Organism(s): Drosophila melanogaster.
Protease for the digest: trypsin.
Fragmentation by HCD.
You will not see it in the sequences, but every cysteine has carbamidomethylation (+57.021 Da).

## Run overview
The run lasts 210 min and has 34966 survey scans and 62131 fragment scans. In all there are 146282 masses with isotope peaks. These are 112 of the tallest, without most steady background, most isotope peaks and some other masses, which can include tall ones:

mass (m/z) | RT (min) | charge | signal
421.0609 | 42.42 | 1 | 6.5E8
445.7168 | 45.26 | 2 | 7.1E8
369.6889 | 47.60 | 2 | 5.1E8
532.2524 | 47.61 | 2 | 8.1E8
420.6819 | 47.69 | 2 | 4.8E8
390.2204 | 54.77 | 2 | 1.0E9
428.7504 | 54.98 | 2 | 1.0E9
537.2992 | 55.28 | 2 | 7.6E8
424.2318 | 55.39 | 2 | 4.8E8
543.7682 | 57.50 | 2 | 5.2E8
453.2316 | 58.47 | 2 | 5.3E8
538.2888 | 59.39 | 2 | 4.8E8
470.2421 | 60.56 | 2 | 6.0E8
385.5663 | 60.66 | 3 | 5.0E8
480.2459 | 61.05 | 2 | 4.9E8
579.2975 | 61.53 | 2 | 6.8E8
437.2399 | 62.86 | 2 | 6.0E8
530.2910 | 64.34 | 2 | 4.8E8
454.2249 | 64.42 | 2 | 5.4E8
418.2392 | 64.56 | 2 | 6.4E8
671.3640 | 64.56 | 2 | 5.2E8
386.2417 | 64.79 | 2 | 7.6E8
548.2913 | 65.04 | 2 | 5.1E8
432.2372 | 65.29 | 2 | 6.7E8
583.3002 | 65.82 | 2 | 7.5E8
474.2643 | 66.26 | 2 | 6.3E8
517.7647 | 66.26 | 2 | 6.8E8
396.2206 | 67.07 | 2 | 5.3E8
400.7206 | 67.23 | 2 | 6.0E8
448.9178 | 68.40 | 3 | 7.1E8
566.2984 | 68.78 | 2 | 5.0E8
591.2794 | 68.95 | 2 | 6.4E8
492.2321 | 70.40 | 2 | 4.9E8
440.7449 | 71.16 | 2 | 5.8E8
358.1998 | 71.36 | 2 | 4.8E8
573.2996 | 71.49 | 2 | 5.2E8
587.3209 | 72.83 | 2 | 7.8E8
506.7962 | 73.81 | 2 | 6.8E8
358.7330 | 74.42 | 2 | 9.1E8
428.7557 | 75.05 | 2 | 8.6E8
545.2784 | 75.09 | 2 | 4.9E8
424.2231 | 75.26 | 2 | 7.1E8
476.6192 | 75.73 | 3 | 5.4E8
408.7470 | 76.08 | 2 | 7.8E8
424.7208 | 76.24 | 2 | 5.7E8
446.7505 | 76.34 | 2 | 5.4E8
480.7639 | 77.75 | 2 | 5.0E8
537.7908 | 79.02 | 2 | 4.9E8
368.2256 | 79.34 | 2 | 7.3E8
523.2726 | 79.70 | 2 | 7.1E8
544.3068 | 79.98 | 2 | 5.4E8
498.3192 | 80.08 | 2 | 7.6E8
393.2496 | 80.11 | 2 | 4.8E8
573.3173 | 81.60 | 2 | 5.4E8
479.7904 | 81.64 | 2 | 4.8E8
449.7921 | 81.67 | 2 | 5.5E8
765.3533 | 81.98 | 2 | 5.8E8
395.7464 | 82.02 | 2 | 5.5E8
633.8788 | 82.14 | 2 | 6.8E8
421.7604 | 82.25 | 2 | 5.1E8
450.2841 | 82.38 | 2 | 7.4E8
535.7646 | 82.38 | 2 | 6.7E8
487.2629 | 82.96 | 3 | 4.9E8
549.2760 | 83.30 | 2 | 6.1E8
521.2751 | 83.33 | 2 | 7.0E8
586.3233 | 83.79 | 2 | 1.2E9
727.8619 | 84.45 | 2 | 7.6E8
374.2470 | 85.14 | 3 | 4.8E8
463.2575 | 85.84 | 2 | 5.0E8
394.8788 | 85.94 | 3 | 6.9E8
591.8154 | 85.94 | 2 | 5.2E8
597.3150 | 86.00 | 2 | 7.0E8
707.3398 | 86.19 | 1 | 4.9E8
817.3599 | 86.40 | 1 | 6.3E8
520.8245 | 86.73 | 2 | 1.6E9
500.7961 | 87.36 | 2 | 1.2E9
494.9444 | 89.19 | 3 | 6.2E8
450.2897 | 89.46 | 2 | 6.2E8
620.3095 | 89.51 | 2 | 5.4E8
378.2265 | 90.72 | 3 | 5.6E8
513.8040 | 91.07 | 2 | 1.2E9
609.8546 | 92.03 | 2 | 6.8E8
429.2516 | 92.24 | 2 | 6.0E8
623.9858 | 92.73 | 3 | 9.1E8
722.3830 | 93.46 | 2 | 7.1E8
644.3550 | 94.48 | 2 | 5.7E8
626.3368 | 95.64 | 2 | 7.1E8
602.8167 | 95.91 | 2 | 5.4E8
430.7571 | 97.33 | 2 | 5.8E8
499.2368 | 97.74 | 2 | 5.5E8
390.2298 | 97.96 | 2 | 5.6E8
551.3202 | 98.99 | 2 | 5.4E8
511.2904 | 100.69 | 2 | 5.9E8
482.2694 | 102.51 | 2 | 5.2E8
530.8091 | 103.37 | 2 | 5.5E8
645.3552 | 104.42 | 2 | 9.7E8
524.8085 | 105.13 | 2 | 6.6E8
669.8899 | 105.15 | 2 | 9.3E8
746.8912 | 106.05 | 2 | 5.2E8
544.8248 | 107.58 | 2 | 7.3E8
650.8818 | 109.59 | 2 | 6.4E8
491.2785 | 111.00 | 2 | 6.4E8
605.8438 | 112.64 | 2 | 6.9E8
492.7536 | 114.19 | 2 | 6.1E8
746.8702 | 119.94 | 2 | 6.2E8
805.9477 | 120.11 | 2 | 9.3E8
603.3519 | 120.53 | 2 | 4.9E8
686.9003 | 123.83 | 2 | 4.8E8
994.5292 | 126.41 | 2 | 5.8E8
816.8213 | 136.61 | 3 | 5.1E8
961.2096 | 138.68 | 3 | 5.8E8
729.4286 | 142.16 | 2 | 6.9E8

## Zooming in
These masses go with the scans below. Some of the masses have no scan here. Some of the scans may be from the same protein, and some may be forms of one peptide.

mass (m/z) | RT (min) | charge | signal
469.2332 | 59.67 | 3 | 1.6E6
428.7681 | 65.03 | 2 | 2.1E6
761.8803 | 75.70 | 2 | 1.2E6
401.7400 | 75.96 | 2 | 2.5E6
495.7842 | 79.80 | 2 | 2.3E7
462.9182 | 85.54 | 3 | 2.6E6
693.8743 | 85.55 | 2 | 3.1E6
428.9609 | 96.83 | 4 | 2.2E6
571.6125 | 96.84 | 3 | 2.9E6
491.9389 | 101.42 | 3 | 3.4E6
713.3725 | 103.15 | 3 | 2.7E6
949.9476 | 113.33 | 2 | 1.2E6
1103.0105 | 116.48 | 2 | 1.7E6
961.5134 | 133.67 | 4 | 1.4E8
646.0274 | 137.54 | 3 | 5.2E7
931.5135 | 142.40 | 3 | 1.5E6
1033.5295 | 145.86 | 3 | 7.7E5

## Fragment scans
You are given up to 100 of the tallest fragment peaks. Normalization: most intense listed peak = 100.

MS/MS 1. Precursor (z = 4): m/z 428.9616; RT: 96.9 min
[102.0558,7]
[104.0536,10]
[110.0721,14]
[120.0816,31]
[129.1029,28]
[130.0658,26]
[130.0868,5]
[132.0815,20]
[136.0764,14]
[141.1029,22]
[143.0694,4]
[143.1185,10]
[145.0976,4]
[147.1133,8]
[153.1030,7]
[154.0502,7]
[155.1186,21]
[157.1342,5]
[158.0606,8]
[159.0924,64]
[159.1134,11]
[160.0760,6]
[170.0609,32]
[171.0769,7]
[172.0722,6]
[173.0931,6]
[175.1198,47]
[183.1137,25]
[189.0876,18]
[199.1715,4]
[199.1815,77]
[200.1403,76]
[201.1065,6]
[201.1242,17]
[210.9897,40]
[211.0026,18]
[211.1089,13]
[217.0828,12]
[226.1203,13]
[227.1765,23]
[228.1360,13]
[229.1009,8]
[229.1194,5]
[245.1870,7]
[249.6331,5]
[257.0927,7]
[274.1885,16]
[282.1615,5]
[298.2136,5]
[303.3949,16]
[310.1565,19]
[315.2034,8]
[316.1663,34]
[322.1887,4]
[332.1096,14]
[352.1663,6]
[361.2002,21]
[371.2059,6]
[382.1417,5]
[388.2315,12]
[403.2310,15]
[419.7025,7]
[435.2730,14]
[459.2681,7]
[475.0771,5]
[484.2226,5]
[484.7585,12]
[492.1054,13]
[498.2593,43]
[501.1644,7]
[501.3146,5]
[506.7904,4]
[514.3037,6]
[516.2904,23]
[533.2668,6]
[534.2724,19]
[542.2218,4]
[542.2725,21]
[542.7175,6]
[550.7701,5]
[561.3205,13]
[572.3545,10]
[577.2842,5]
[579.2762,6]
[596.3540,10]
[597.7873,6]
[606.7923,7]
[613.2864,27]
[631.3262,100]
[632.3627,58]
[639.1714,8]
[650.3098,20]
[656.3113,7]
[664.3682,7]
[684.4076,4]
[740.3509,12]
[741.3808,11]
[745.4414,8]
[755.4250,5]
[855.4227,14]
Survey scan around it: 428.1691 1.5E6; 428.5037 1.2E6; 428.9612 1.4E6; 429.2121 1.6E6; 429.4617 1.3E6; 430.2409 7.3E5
Rank 1: NIWSEDLNKDHWR [99%]
Assignments:
- a2+, 200.1403
- imm. W, 159.0924
- y1+, 175.1198
- y3+, 498.2593
- y4+, 613.2864
- y8++, 542.2725
- y2+, 361.2002
- y10++, 650.3098
- imm. H, 110.0721
- y6+, 855.4227
- internal-SED, 332.1096
- b2+, 228.1360
- b2-NH3+, 211.1089
- y7++, 484.7585
- y5+, 741.3808
- y9++, 606.7923
- y6-NH3++, 419.7025
- imm. E, 102.0558
- y8-H2O++, 533.2668
- y9-H2O++, 597.7873
- b4-NH3+, 484.2226
- b9++, 550.7701
- y3++, 249.6331

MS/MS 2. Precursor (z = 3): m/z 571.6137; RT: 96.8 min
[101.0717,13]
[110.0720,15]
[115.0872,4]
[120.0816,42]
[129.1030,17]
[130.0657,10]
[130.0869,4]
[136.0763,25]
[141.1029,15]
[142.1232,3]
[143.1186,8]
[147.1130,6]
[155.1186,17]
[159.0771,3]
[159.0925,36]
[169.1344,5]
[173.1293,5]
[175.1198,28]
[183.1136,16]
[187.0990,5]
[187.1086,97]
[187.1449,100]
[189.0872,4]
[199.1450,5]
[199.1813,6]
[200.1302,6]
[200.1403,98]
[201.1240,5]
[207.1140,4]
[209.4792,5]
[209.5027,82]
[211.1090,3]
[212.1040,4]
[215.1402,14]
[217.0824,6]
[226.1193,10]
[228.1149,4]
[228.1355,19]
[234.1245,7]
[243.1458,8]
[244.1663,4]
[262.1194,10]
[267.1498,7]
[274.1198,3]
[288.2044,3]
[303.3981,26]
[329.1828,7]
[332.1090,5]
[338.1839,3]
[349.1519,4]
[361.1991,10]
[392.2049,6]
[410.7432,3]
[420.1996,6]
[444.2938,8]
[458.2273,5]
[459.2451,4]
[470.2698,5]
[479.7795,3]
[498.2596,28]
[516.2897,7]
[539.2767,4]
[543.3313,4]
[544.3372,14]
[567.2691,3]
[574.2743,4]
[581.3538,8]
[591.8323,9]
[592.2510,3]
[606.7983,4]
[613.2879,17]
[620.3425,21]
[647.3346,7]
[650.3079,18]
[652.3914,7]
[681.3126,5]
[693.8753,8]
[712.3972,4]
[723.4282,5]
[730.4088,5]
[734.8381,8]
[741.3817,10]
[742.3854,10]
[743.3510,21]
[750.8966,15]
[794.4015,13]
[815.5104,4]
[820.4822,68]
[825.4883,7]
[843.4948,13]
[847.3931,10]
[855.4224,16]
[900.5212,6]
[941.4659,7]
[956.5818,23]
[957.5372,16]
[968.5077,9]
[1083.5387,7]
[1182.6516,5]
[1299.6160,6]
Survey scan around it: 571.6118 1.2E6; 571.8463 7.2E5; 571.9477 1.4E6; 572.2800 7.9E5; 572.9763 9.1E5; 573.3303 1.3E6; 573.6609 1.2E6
Same neutral mass as scan 1, in a different charge state and at about the same time. Shared peaks include that scan's y1+, y2+, y3+, y4+, y5+, y6+, y9++ and y10++.
Rank 1: NIWSEDLNKDHWR [99%]
Assignments:
- a2+, 200.1403
- imm. W, 159.0925
- y1+, 175.1198
- y3+, 498.2596
- y11++, 743.3510
- b2+, 228.1355
- y10++, 650.3079
- y4+, 613.2879
- y6+, 855.4224
- imm. H, 110.0720
- y2+, 361.1991
- y5+, 741.3817
- y7+, 968.5077
- y11-NH3++, 734.8381
- y8+, 1083.5387
- y10+, 1299.6160
- internal-SED, 332.1090
- y9++, 606.7983
- b2-NH3+, 211.1090
- internal-KDHW, 567.2691

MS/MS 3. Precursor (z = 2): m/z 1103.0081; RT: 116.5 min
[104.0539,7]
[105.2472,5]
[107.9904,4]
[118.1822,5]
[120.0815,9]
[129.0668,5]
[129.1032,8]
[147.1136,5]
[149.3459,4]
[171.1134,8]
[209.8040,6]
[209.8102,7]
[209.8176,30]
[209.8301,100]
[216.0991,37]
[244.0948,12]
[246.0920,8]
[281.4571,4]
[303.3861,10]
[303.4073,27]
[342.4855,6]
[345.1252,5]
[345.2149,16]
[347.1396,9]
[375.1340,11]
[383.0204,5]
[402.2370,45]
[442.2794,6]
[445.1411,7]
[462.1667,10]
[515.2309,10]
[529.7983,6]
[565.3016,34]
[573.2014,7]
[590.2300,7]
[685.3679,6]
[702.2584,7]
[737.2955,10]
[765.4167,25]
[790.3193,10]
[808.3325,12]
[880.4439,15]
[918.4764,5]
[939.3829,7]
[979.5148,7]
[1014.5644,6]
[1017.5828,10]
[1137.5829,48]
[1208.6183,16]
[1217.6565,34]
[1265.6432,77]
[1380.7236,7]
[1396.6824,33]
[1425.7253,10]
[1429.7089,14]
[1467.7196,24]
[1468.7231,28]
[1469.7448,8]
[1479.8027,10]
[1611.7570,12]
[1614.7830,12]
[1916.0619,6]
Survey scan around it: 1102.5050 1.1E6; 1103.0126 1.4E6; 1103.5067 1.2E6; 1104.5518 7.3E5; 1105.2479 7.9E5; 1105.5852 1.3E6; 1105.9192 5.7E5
Rank 1: TNMDQFAMGAGTVDSLYGPTK picked at isotope +1 [99%]
Assignments:
- y13+, 1265.6432
- y11+, 1137.5829
- y4+, 402.2370
- b2+, 216.0991
- y5+, 565.3016
- y14+, 1396.6824
- y15+ 13C, 1468.7231
- y7+, 765.4167
- y15+, 1467.7196
- y12+, 1208.6183
- y3+, 345.2149
- y8+, 880.4439
- b7+, 808.3325
- internal-DQ, 244.0948
- y16+, 1614.7830
- internal-MDQ, 375.1340
- b6+, 737.2955
- b7-H2O+, 790.3193
- b4+, 462.1667
- b3+, 347.1396
- imm. F, 120.0815
- internal-NM, 246.0920
- y1-H2O+, 129.1032
- b5+, 590.2300
- y9+, 979.5148
- imm. M, 104.0539
- b5-NH3+, 573.2014
- b4-NH3+, 445.1411
- y1+, 147.1136
- internal-GA, 129.0668

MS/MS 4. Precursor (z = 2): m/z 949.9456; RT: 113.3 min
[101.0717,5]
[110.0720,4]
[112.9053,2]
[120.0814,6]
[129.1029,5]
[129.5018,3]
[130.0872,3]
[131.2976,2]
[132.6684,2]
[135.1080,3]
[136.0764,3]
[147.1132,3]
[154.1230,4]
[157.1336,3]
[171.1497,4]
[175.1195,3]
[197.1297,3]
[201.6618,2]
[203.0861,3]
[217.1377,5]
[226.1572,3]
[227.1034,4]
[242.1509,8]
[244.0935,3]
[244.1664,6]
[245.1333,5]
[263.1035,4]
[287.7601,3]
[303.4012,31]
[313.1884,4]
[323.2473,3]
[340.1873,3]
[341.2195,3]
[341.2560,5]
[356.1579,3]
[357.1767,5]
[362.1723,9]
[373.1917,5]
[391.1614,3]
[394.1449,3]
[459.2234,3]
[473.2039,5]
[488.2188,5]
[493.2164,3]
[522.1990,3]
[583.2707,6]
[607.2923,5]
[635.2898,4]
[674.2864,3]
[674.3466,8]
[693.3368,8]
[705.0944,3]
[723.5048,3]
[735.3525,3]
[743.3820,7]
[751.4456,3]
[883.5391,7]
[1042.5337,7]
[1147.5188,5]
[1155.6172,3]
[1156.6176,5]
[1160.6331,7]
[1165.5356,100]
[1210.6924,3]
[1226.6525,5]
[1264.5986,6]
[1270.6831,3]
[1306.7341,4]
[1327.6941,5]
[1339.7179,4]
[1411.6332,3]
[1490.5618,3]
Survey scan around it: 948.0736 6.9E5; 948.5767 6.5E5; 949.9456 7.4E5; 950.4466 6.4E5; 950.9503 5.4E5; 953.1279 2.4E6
Rank 1: MLQDFVPPYDATVCSR [90%]
Assignments:
- y10+, 1165.5356
- internal-DFV, 362.1723
- y6+, 693.3368
- y10++, 583.2707
- imm. F, 120.0814
- y11+, 1264.5986
- imm. Q, 101.0717
- b2+, 245.1333
- a2+, 217.1377
- internal-PPYD, 473.2039
- y10-H2O+, 1147.5188
- b3+, 373.1917
- b4+, 488.2188
- internal-LQD, 357.1767
- a5+, 607.2923
- b5+, 635.2898
- imm. Y, 136.0764
- internal-QDF, 391.1614
- y1+, 175.1195
- internal-DFVP, 459.2234

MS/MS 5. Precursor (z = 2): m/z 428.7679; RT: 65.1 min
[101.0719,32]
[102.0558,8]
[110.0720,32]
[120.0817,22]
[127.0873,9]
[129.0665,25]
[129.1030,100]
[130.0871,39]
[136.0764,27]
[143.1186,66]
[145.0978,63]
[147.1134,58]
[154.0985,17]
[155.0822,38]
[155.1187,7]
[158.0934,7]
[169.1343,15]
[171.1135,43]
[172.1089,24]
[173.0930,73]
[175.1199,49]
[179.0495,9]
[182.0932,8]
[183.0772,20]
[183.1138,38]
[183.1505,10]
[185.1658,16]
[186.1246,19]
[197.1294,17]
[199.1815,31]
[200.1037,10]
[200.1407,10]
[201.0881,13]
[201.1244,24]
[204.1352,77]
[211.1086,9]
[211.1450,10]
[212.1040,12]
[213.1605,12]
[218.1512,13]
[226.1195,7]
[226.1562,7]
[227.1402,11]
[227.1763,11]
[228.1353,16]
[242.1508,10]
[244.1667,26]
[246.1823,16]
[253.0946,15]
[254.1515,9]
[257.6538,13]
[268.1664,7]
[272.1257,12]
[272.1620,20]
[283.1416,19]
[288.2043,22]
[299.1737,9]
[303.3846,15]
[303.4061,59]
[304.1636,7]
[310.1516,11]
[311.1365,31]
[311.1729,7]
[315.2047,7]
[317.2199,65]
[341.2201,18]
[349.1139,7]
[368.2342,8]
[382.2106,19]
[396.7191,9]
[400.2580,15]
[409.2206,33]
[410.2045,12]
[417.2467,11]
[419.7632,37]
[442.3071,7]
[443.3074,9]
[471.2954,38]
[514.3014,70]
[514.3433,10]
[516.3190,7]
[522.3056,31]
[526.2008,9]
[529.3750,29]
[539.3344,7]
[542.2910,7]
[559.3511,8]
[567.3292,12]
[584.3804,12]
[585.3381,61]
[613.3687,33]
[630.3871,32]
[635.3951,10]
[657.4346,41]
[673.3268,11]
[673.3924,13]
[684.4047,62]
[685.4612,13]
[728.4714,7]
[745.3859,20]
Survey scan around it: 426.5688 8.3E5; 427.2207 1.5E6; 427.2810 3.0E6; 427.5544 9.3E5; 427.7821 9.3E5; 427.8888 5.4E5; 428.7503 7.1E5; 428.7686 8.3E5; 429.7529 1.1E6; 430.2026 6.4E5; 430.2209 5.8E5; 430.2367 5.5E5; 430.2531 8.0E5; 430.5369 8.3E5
Rank 1: QAGAVILGK [95%]
Assignments:
- y1-H2O+, 129.1030
- y2+, 204.1352
- y3+, 317.2199
- y1+, 147.1134
- y7+, 657.4346
- y1-NH3+, 130.0871
- p-H2O++, 419.7632
- b5-H2O+, 409.2206
- a1+, 101.0719
- b4-NH3+, 311.1365
- b6-H2O+, 522.3056
- y5+, 529.3750
- a2+, 172.1089
- b2-NH3+, 183.0772
- y2-H2O+, 186.1246
- internal-GAVI, 341.2201
- internal-GAV, 228.1353
- b5-NH3+, 410.2045
- b4-H2O+, 310.1516
- b2+, 200.1037
- b7-H2O+, 635.3951
- internal-AGAV, 299.1737
- b2-H2O+, 182.0932
- y8+, 728.4714
Probable second peptide in the scan: TAVAPIER (2+, m/z 428.75): b2+ 173.0930, y1+ 175.1199, b3+ 272.1620, y2+ 304.1636, y3+ 417.2467, y4+ 514.3014, y5+ 585.3381, y6+ 684.4047

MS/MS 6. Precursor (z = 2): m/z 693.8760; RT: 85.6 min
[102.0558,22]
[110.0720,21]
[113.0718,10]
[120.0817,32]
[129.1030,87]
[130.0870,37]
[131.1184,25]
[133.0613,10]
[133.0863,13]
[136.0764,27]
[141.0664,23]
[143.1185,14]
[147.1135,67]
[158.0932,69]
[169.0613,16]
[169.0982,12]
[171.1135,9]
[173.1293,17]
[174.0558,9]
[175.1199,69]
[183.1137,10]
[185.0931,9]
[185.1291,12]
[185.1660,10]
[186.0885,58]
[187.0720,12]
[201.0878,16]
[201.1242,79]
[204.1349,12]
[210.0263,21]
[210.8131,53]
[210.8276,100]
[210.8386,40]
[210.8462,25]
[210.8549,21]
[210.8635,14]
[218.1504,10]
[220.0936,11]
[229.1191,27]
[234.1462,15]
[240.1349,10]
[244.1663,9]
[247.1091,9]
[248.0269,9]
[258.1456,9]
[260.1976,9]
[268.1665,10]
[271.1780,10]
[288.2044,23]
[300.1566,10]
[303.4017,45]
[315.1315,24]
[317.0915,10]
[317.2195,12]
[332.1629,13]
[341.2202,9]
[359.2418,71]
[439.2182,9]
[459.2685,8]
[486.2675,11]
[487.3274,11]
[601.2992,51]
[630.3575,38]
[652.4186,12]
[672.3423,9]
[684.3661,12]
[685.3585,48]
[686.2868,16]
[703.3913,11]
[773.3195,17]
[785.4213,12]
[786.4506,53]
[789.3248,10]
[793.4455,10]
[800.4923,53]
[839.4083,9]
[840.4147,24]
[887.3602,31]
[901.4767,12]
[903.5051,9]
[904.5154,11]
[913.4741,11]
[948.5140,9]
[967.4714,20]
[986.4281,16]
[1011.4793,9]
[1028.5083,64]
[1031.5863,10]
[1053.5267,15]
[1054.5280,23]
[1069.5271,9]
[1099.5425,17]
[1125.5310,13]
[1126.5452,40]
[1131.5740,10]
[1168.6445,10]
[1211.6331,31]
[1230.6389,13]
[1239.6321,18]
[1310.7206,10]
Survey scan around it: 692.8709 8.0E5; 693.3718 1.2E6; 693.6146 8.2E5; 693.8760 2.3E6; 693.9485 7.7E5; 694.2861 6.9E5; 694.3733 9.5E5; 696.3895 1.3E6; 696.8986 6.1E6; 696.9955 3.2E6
Rank 1: RVTEDALQDALR [99%]
Assignments:
- y3+, 359.2418
- y1-NH3+, 158.0932
- y1+, 175.1199
- b9+, 1028.5083
- y7+, 786.4506
- b5+, 601.2992
- p-NH3++, 685.3585
- internal-QDA, 315.1315
- y2+, 288.2044
- imm. E, 102.0558
- b10+, 1099.5425
- y11+, 1230.6389
- b7+, 785.4213
- y8+, 901.4767
- b8+, 913.4741
- b4+, 486.2675
- y10+, 1131.5740
- internal-DAL, 300.1566
- y2-NH3+, 271.1780
- b6+, 672.3423
- b9-NH3+, 1011.4793

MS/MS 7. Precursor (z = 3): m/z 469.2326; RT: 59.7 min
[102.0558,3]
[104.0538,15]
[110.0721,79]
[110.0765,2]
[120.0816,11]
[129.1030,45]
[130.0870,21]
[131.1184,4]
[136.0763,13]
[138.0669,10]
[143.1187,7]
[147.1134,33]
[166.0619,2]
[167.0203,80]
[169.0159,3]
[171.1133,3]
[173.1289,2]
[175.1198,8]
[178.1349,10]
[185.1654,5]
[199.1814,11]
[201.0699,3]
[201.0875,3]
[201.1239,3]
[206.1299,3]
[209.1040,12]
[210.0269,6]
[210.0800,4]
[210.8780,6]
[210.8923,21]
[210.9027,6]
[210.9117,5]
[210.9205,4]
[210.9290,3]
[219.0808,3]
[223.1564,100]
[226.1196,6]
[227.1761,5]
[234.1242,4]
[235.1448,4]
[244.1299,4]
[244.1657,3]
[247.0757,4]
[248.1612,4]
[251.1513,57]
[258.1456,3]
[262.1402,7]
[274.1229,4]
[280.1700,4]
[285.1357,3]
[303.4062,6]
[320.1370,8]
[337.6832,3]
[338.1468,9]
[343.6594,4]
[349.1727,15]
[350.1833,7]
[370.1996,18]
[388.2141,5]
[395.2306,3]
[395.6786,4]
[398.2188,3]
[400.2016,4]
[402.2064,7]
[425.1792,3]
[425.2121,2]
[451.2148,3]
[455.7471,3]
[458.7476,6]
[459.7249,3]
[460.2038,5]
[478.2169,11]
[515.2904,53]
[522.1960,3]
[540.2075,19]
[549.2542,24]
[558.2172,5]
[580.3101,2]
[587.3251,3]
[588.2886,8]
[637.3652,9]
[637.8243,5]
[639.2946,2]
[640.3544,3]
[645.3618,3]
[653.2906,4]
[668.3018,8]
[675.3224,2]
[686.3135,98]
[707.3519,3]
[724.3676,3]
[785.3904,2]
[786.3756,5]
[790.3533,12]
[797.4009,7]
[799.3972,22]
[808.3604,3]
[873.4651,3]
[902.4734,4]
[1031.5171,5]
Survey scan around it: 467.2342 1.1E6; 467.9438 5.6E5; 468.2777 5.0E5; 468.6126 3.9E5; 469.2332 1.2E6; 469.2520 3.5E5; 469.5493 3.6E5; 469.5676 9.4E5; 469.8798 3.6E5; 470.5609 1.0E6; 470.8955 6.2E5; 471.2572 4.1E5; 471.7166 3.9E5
Rank 1: MDKEGAHEIFTK [99%]
Assignments:
- imm. H, 110.0721
- y1-H2O+, 129.1030
- y1+, 147.1134
- y1-NH3+, 130.0870
- imm. M, 104.0538
- imm. F, 120.0816
- y11++, 637.8243
- y9+, 1031.5171
- y8+, 902.4734
- y2+, 248.1612
- b2+, 247.0757
- y3+, 395.2306
- a2+, 219.0808
- imm. E, 102.0558
- y10++, 580.3101

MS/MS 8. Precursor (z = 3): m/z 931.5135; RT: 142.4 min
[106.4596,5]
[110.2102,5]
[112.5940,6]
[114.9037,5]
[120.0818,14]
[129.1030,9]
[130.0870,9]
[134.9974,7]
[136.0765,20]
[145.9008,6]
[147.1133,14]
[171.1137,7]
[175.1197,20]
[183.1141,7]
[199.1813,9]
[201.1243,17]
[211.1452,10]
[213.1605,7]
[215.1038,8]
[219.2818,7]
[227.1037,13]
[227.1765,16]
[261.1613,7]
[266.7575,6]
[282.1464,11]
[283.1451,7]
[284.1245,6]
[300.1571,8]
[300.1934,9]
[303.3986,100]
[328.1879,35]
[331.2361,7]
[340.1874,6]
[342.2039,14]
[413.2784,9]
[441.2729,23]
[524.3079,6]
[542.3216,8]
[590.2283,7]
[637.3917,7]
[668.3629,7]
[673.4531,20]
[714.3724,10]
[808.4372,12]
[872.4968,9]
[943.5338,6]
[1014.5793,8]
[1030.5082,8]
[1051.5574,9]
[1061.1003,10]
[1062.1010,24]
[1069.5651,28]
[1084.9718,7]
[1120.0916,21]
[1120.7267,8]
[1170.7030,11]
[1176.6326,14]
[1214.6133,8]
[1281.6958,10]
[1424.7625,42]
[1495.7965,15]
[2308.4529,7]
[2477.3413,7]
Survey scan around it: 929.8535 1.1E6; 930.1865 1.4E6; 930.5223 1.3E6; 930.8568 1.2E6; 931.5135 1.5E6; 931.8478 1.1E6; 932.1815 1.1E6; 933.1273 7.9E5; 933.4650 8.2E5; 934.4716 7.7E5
Rank 1: VDILLTPTTLTEAPLYKDFASLTNR [90%]
Assignments:
- y12+, 1424.7625
- b3+, 328.1879
- y19++, 1069.5651
- b4+, 441.2729
- y20++, 1120.0916
- imm. Y, 136.0765
- y1+, 175.1197
- y13+, 1495.7965
- imm. F, 120.0818
- internal-DIL, 342.2039
- y21++, 1176.6326
- y7+, 808.4372
- internal-TPT-H2O, 282.1464
- a4+, 413.2784
- y9+, 1051.5574
- a3+, 300.1934
- y10+, 1214.6133
- b2+, 215.1038
- internal-TPT, 300.1571
- b6-H2O+, 637.3917

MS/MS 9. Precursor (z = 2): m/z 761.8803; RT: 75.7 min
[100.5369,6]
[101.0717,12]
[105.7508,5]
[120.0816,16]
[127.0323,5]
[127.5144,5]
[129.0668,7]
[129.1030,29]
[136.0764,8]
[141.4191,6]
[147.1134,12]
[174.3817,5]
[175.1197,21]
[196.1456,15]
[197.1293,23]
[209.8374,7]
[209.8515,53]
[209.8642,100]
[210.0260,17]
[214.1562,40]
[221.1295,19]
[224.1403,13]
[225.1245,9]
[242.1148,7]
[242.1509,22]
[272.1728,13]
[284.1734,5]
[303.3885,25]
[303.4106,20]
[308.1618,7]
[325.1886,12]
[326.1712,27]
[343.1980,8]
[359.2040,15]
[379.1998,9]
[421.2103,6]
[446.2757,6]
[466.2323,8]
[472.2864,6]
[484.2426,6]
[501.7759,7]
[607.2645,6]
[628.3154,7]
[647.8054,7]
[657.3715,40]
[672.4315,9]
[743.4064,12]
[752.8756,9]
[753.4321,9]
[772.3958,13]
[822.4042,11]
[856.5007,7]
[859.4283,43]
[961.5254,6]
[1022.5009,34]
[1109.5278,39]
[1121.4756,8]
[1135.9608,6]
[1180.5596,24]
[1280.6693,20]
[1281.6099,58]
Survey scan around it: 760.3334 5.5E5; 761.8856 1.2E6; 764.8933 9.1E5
Rank 1: QLTASYSDGQLSPR [99%]
Assignments:
- y12+, 1281.6099
- y8+, 859.4283
- y6+, 657.3715
- a2+, 214.1562
- y10+, 1109.5278
- y9+, 1022.5009
- b3-NH3+, 326.1712
- y11+, 1180.5596
- b2+, 242.1509
- y1+, 175.1197
- y3+, 359.2040
- b2-H2O+, 224.1403
- y7+, 772.3958
- y2+, 272.1728
- a1+, 101.0717
- b3-H2O+, 325.1886
- p-H2O++, 752.8756
- b2-NH3+, 225.1245
- imm. Y, 136.0764
- b3+, 343.1980
- b5-NH3+, 484.2426
- y4+, 472.2864
- y8-H2O++, 421.2103

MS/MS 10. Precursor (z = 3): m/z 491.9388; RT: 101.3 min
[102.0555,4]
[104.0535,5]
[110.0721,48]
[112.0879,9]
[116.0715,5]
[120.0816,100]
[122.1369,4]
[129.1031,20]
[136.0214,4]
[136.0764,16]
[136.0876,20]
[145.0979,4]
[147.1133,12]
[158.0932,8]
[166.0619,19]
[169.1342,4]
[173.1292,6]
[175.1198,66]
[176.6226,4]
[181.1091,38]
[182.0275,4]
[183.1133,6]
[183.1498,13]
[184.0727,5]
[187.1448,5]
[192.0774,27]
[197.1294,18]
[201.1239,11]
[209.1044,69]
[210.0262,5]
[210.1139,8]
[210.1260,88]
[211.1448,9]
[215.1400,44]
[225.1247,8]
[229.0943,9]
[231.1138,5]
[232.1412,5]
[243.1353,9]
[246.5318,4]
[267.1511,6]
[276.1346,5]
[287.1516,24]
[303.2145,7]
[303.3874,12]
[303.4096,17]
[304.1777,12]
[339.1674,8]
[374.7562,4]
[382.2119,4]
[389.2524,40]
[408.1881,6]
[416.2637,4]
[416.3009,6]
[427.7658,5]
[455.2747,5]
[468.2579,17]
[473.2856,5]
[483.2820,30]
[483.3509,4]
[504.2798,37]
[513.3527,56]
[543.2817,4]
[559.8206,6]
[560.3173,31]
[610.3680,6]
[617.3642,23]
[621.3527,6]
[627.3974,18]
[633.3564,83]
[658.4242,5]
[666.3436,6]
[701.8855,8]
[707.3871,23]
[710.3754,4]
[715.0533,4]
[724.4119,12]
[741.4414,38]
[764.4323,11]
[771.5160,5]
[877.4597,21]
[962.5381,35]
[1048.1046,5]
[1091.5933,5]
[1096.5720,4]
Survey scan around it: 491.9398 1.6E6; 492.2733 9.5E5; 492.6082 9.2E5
Rank 1: AHFRPTFLDTLR [99%]
Assignments:
- imm. F, 120.0816
- y10++, 633.3564
- b2+, 209.1044
- y1+, 175.1198
- imm. H, 110.0721
- internal-TL, 215.1400
- y3+, 389.2524
- a2+, 181.1091
- y4+, 504.2798
- y8+, 962.5381
- y5+, 617.3642
- internal-TL-H2O, 197.1294
- y11+++, 468.2579
- internal-FR, 304.1777
- y6+, 764.4323
- imm. R-NH3, 112.0879
- y1-NH3+, 158.0932
- y11++, 701.8855
- y9++, 559.8206
- internal-TL-CO, 187.1448
- b6+, 710.3754
- b9++, 543.2817

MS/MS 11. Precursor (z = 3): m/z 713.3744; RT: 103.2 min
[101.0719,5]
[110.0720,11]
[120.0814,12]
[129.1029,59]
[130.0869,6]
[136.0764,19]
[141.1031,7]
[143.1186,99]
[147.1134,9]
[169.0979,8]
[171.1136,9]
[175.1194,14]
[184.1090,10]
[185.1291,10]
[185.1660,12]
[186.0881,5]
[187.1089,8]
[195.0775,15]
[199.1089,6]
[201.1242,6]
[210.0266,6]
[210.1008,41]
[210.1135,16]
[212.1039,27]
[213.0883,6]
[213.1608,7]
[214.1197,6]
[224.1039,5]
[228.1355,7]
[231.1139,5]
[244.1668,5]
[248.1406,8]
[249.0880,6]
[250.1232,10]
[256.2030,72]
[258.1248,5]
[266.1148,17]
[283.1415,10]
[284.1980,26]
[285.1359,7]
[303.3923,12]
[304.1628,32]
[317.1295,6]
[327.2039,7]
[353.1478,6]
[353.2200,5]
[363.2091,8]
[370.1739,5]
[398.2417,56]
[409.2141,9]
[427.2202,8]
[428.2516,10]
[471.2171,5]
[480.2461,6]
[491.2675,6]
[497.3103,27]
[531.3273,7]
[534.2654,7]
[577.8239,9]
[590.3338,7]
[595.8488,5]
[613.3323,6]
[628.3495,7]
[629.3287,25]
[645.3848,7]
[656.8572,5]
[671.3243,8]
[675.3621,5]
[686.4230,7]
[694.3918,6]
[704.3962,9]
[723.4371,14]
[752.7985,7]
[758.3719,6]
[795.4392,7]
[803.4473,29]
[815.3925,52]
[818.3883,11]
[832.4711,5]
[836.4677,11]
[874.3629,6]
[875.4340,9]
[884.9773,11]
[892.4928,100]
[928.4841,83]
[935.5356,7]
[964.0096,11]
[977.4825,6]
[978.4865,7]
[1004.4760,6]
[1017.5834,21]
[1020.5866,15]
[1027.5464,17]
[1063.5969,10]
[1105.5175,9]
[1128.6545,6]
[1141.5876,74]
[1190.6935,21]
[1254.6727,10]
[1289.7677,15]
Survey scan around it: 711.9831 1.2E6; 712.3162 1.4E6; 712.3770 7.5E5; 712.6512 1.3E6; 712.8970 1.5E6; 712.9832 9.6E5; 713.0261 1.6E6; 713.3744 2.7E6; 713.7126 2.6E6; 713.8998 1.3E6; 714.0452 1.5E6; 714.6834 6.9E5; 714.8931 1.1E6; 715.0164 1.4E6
Rank 1: NPASYCGVVGLKPTYGLVSR [99%]
Assignments:
- y8+, 892.4928
- y15++, 803.4473
- b2+, 212.1039
- y11+, 1190.6935
- imm. Y, 136.0764
- b3-NH3+, 266.1148
- b2-NH3+, 195.0775
- y9+, 1020.5866
- y12+, 1289.7677
- y1+, 175.1194
- y14++, 723.4371
- y16++, 884.9773
- y18++, 964.0096
- b3+, 283.1415
- a2+, 184.1090
- internal-KPT, 327.2039
- y7+, 795.4392
- y5+, 531.3273
- y12++, 645.3848
- y6+, 694.3918
- b4-NH3+, 353.1478
- internal-CGV, 317.1295
- y19+++, 675.3621
- y11++, 595.8488
- b4+, 370.1739

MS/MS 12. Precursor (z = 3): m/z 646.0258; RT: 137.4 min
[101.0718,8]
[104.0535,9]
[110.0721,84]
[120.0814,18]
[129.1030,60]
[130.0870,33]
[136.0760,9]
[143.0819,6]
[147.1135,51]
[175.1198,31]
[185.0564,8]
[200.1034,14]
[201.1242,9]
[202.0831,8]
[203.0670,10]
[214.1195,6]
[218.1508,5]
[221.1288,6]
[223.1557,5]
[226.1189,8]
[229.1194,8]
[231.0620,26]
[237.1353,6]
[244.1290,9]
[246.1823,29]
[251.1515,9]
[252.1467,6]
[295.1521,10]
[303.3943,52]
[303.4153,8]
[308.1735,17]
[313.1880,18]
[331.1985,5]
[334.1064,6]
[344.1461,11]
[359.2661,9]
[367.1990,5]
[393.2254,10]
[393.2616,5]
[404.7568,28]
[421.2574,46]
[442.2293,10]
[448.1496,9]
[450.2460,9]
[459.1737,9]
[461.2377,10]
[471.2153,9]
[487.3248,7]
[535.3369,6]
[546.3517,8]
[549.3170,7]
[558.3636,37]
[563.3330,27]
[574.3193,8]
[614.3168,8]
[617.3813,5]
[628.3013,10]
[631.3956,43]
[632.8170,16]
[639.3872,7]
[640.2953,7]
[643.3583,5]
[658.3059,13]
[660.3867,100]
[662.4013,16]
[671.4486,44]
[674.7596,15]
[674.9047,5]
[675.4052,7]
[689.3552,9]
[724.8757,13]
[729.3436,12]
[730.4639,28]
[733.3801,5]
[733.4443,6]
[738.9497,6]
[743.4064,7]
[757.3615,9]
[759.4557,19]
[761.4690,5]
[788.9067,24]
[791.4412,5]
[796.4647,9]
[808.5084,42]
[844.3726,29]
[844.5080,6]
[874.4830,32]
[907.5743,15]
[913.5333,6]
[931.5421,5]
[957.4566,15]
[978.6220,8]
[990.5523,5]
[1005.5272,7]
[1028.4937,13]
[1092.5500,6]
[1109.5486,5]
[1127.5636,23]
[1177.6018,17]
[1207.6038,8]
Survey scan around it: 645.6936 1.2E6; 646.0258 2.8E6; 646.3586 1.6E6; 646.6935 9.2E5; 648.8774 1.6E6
Rank 1: HGLIPLVNSMDVPGIFAR [99%]
Assignments:
- y6+, 660.3867
- imm. H, 110.0721
- b4+, 421.2574
- b6+, 631.3956
- y8+, 874.4830
- y1+, 175.1198
- b7+, 730.4639
- y5+, 563.3330
- y7+, 759.4557
- imm. F, 120.0814
- b11+, 1177.6018
- b3+, 308.1735
- y3+, 393.2254
- internal-NSMD, 448.1496
- imm. M, 104.0535
- y9+, 1005.5272
- b9-H2O+, 913.5333
- b8+, 844.5080
- internal-SMD, 334.1064
- y10+, 1092.5500
- b9+, 931.5421
- a4+, 393.2616
- y6-NH3+, 643.3583
Probable second peptide in the scan: DDLDKAADLAVHLAQIVK (3+, m/z 645.69): y1+ 147.1135, b2+ 231.0620, y2+ 246.1823, b3+ 344.1461, y3+ 359.2661, b4+ 459.1737, y4+ 487.3248, y5+ 558.3636, b6+ 658.3059, y6+ 671.4486, b7+ 729.3436, y7+ 808.5084, b8+ 844.3726, y8+ 907.5743, b9+ 957.4566, b10+ 1028.4937, b11+ 1127.5636

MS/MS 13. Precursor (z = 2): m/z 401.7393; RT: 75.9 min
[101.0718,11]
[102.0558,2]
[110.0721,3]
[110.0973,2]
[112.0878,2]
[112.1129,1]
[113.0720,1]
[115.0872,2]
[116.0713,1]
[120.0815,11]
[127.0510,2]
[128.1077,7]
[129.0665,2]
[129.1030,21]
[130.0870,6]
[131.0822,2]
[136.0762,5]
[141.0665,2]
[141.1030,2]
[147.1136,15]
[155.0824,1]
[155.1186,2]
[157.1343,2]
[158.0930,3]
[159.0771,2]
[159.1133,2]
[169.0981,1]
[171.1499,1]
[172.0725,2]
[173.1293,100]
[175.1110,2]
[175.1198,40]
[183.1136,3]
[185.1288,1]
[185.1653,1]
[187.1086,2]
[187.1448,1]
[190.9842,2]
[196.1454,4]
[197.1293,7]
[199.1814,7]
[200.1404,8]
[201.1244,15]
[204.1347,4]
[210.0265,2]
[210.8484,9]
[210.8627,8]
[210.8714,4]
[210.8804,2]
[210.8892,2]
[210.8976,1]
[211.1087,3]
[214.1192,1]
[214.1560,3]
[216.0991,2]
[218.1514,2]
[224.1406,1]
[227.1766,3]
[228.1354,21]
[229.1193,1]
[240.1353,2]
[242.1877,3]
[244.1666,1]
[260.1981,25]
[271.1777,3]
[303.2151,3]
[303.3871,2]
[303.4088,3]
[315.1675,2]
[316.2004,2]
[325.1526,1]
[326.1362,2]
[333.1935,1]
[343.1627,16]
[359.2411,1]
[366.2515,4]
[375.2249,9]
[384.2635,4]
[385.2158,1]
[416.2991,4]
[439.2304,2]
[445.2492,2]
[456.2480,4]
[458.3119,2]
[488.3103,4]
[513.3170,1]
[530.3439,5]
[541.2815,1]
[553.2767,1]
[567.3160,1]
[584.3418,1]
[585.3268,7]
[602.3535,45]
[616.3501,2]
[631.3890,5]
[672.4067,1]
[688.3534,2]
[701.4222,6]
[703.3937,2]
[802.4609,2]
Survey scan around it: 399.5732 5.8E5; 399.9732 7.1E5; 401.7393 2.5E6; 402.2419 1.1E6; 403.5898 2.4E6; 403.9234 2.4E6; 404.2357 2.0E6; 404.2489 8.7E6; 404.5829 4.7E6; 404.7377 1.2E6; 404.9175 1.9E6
Rank 1: TVNLDLK [99%]
Assignments:
- a2+, 173.1293
- y5+, 602.3535
- y2+, 260.1981
- y1-H2O+, 129.1030
- internal-NL, 228.1354
- internal-NLD, 343.1627
- b2+, 201.1244
- y1+, 147.1136
- y3+, 375.2249
- internal-NL-CO, 200.1404
- y5-NH3+, 585.3268
- y6+, 701.4222
- y1-NH3+, 130.0870
- y4+, 488.3103
- internal-NLDL, 456.2480
- b2-H2O+, 183.1136
- y2-H2O+, 242.1877
- b3+, 315.1675
- internal-VN, 214.1192
- internal-LD, 229.1193
- y5-H2O+, 584.3418

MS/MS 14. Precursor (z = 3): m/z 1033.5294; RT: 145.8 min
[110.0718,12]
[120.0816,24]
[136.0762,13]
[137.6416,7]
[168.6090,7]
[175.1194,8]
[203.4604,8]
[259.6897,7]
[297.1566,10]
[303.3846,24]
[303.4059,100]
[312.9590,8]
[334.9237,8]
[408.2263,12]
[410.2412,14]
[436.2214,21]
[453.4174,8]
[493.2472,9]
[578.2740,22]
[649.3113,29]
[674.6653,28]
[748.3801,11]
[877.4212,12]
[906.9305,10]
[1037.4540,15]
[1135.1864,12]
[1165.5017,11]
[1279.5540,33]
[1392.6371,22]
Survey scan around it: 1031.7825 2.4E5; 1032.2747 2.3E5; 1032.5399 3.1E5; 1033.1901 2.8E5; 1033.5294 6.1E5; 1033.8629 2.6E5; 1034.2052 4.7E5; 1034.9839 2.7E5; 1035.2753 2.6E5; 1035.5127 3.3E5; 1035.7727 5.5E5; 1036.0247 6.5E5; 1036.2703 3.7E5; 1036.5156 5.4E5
Rank 1: QVSLPNTAASIFVYTILNQCEVASNMAR picked at isotope +1 [85%]
Assignments:
- y11+, 1279.5540
- y6+, 649.3113
- imm. F, 120.0816
- y12+, 1392.6371
- y5+, 578.2740
- y9+, 1037.4540
- b4-H2O+, 410.2412
- imm. Y, 136.0762
- y8+, 877.4212
- y10+, 1165.5017
- y7+, 748.3801
- b3-H2O+, 297.1566
- y1+, 175.1194

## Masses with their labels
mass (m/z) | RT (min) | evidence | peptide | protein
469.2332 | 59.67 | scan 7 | MDKEGAHEIFTK | CG10628
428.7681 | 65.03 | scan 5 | QAGAVILGK | GatA
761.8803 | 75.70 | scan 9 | QLTASYSDGQLSPR | GatA
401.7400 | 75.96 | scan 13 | TVNLDLK | CG10628
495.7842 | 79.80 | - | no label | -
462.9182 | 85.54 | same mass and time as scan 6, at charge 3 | RVTEDALQDALR | GatA
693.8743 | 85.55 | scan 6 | RVTEDALQDALR | GatA
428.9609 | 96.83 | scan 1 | NIWSEDLNKDHWR | GatA
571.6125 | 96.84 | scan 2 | NIWSEDLNKDHWR | GatA
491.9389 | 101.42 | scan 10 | AHFRPTFLDTLR | CG10628
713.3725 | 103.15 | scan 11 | NPASYCGVVGLKPTYGLVSR | GatA
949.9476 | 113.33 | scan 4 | MLQDFVPPYDATVCSR | GatA
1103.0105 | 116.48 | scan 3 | TNMDQFAMGAGTVDSLYGPTK picked at isotope +1 | GatA
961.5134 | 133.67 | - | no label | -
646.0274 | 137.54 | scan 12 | HGLIPLVNSMDVPGIFAR | GatA
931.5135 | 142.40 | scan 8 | VDILLTPTTLTEAPLYKDFASLTNR | GatA
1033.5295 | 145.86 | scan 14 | QVSLPNTAASIFVYTILNQCEVASNMAR picked at isotope +1 | GatA

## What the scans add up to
- Scans 1, 2, 3, 4, 5, 6, 8, 9, 11, 12 and 14: 10 peptides of Glutamyl-tRNA(Gln) amidotransferase subunit A, mitochondrial (GatA, Q9VE09). These scans cover residues 11-36, 95-110, 113-155, 187-224, 304-331 and 410-434 of its 508 residues.
- Scans 7, 10 and 13: 3 peptides of GTP-binding protein 10 homolog (CG10628, Q9I7M2). These scans cover residues 18-29, 149-155 and 289-300 of its 383 residues.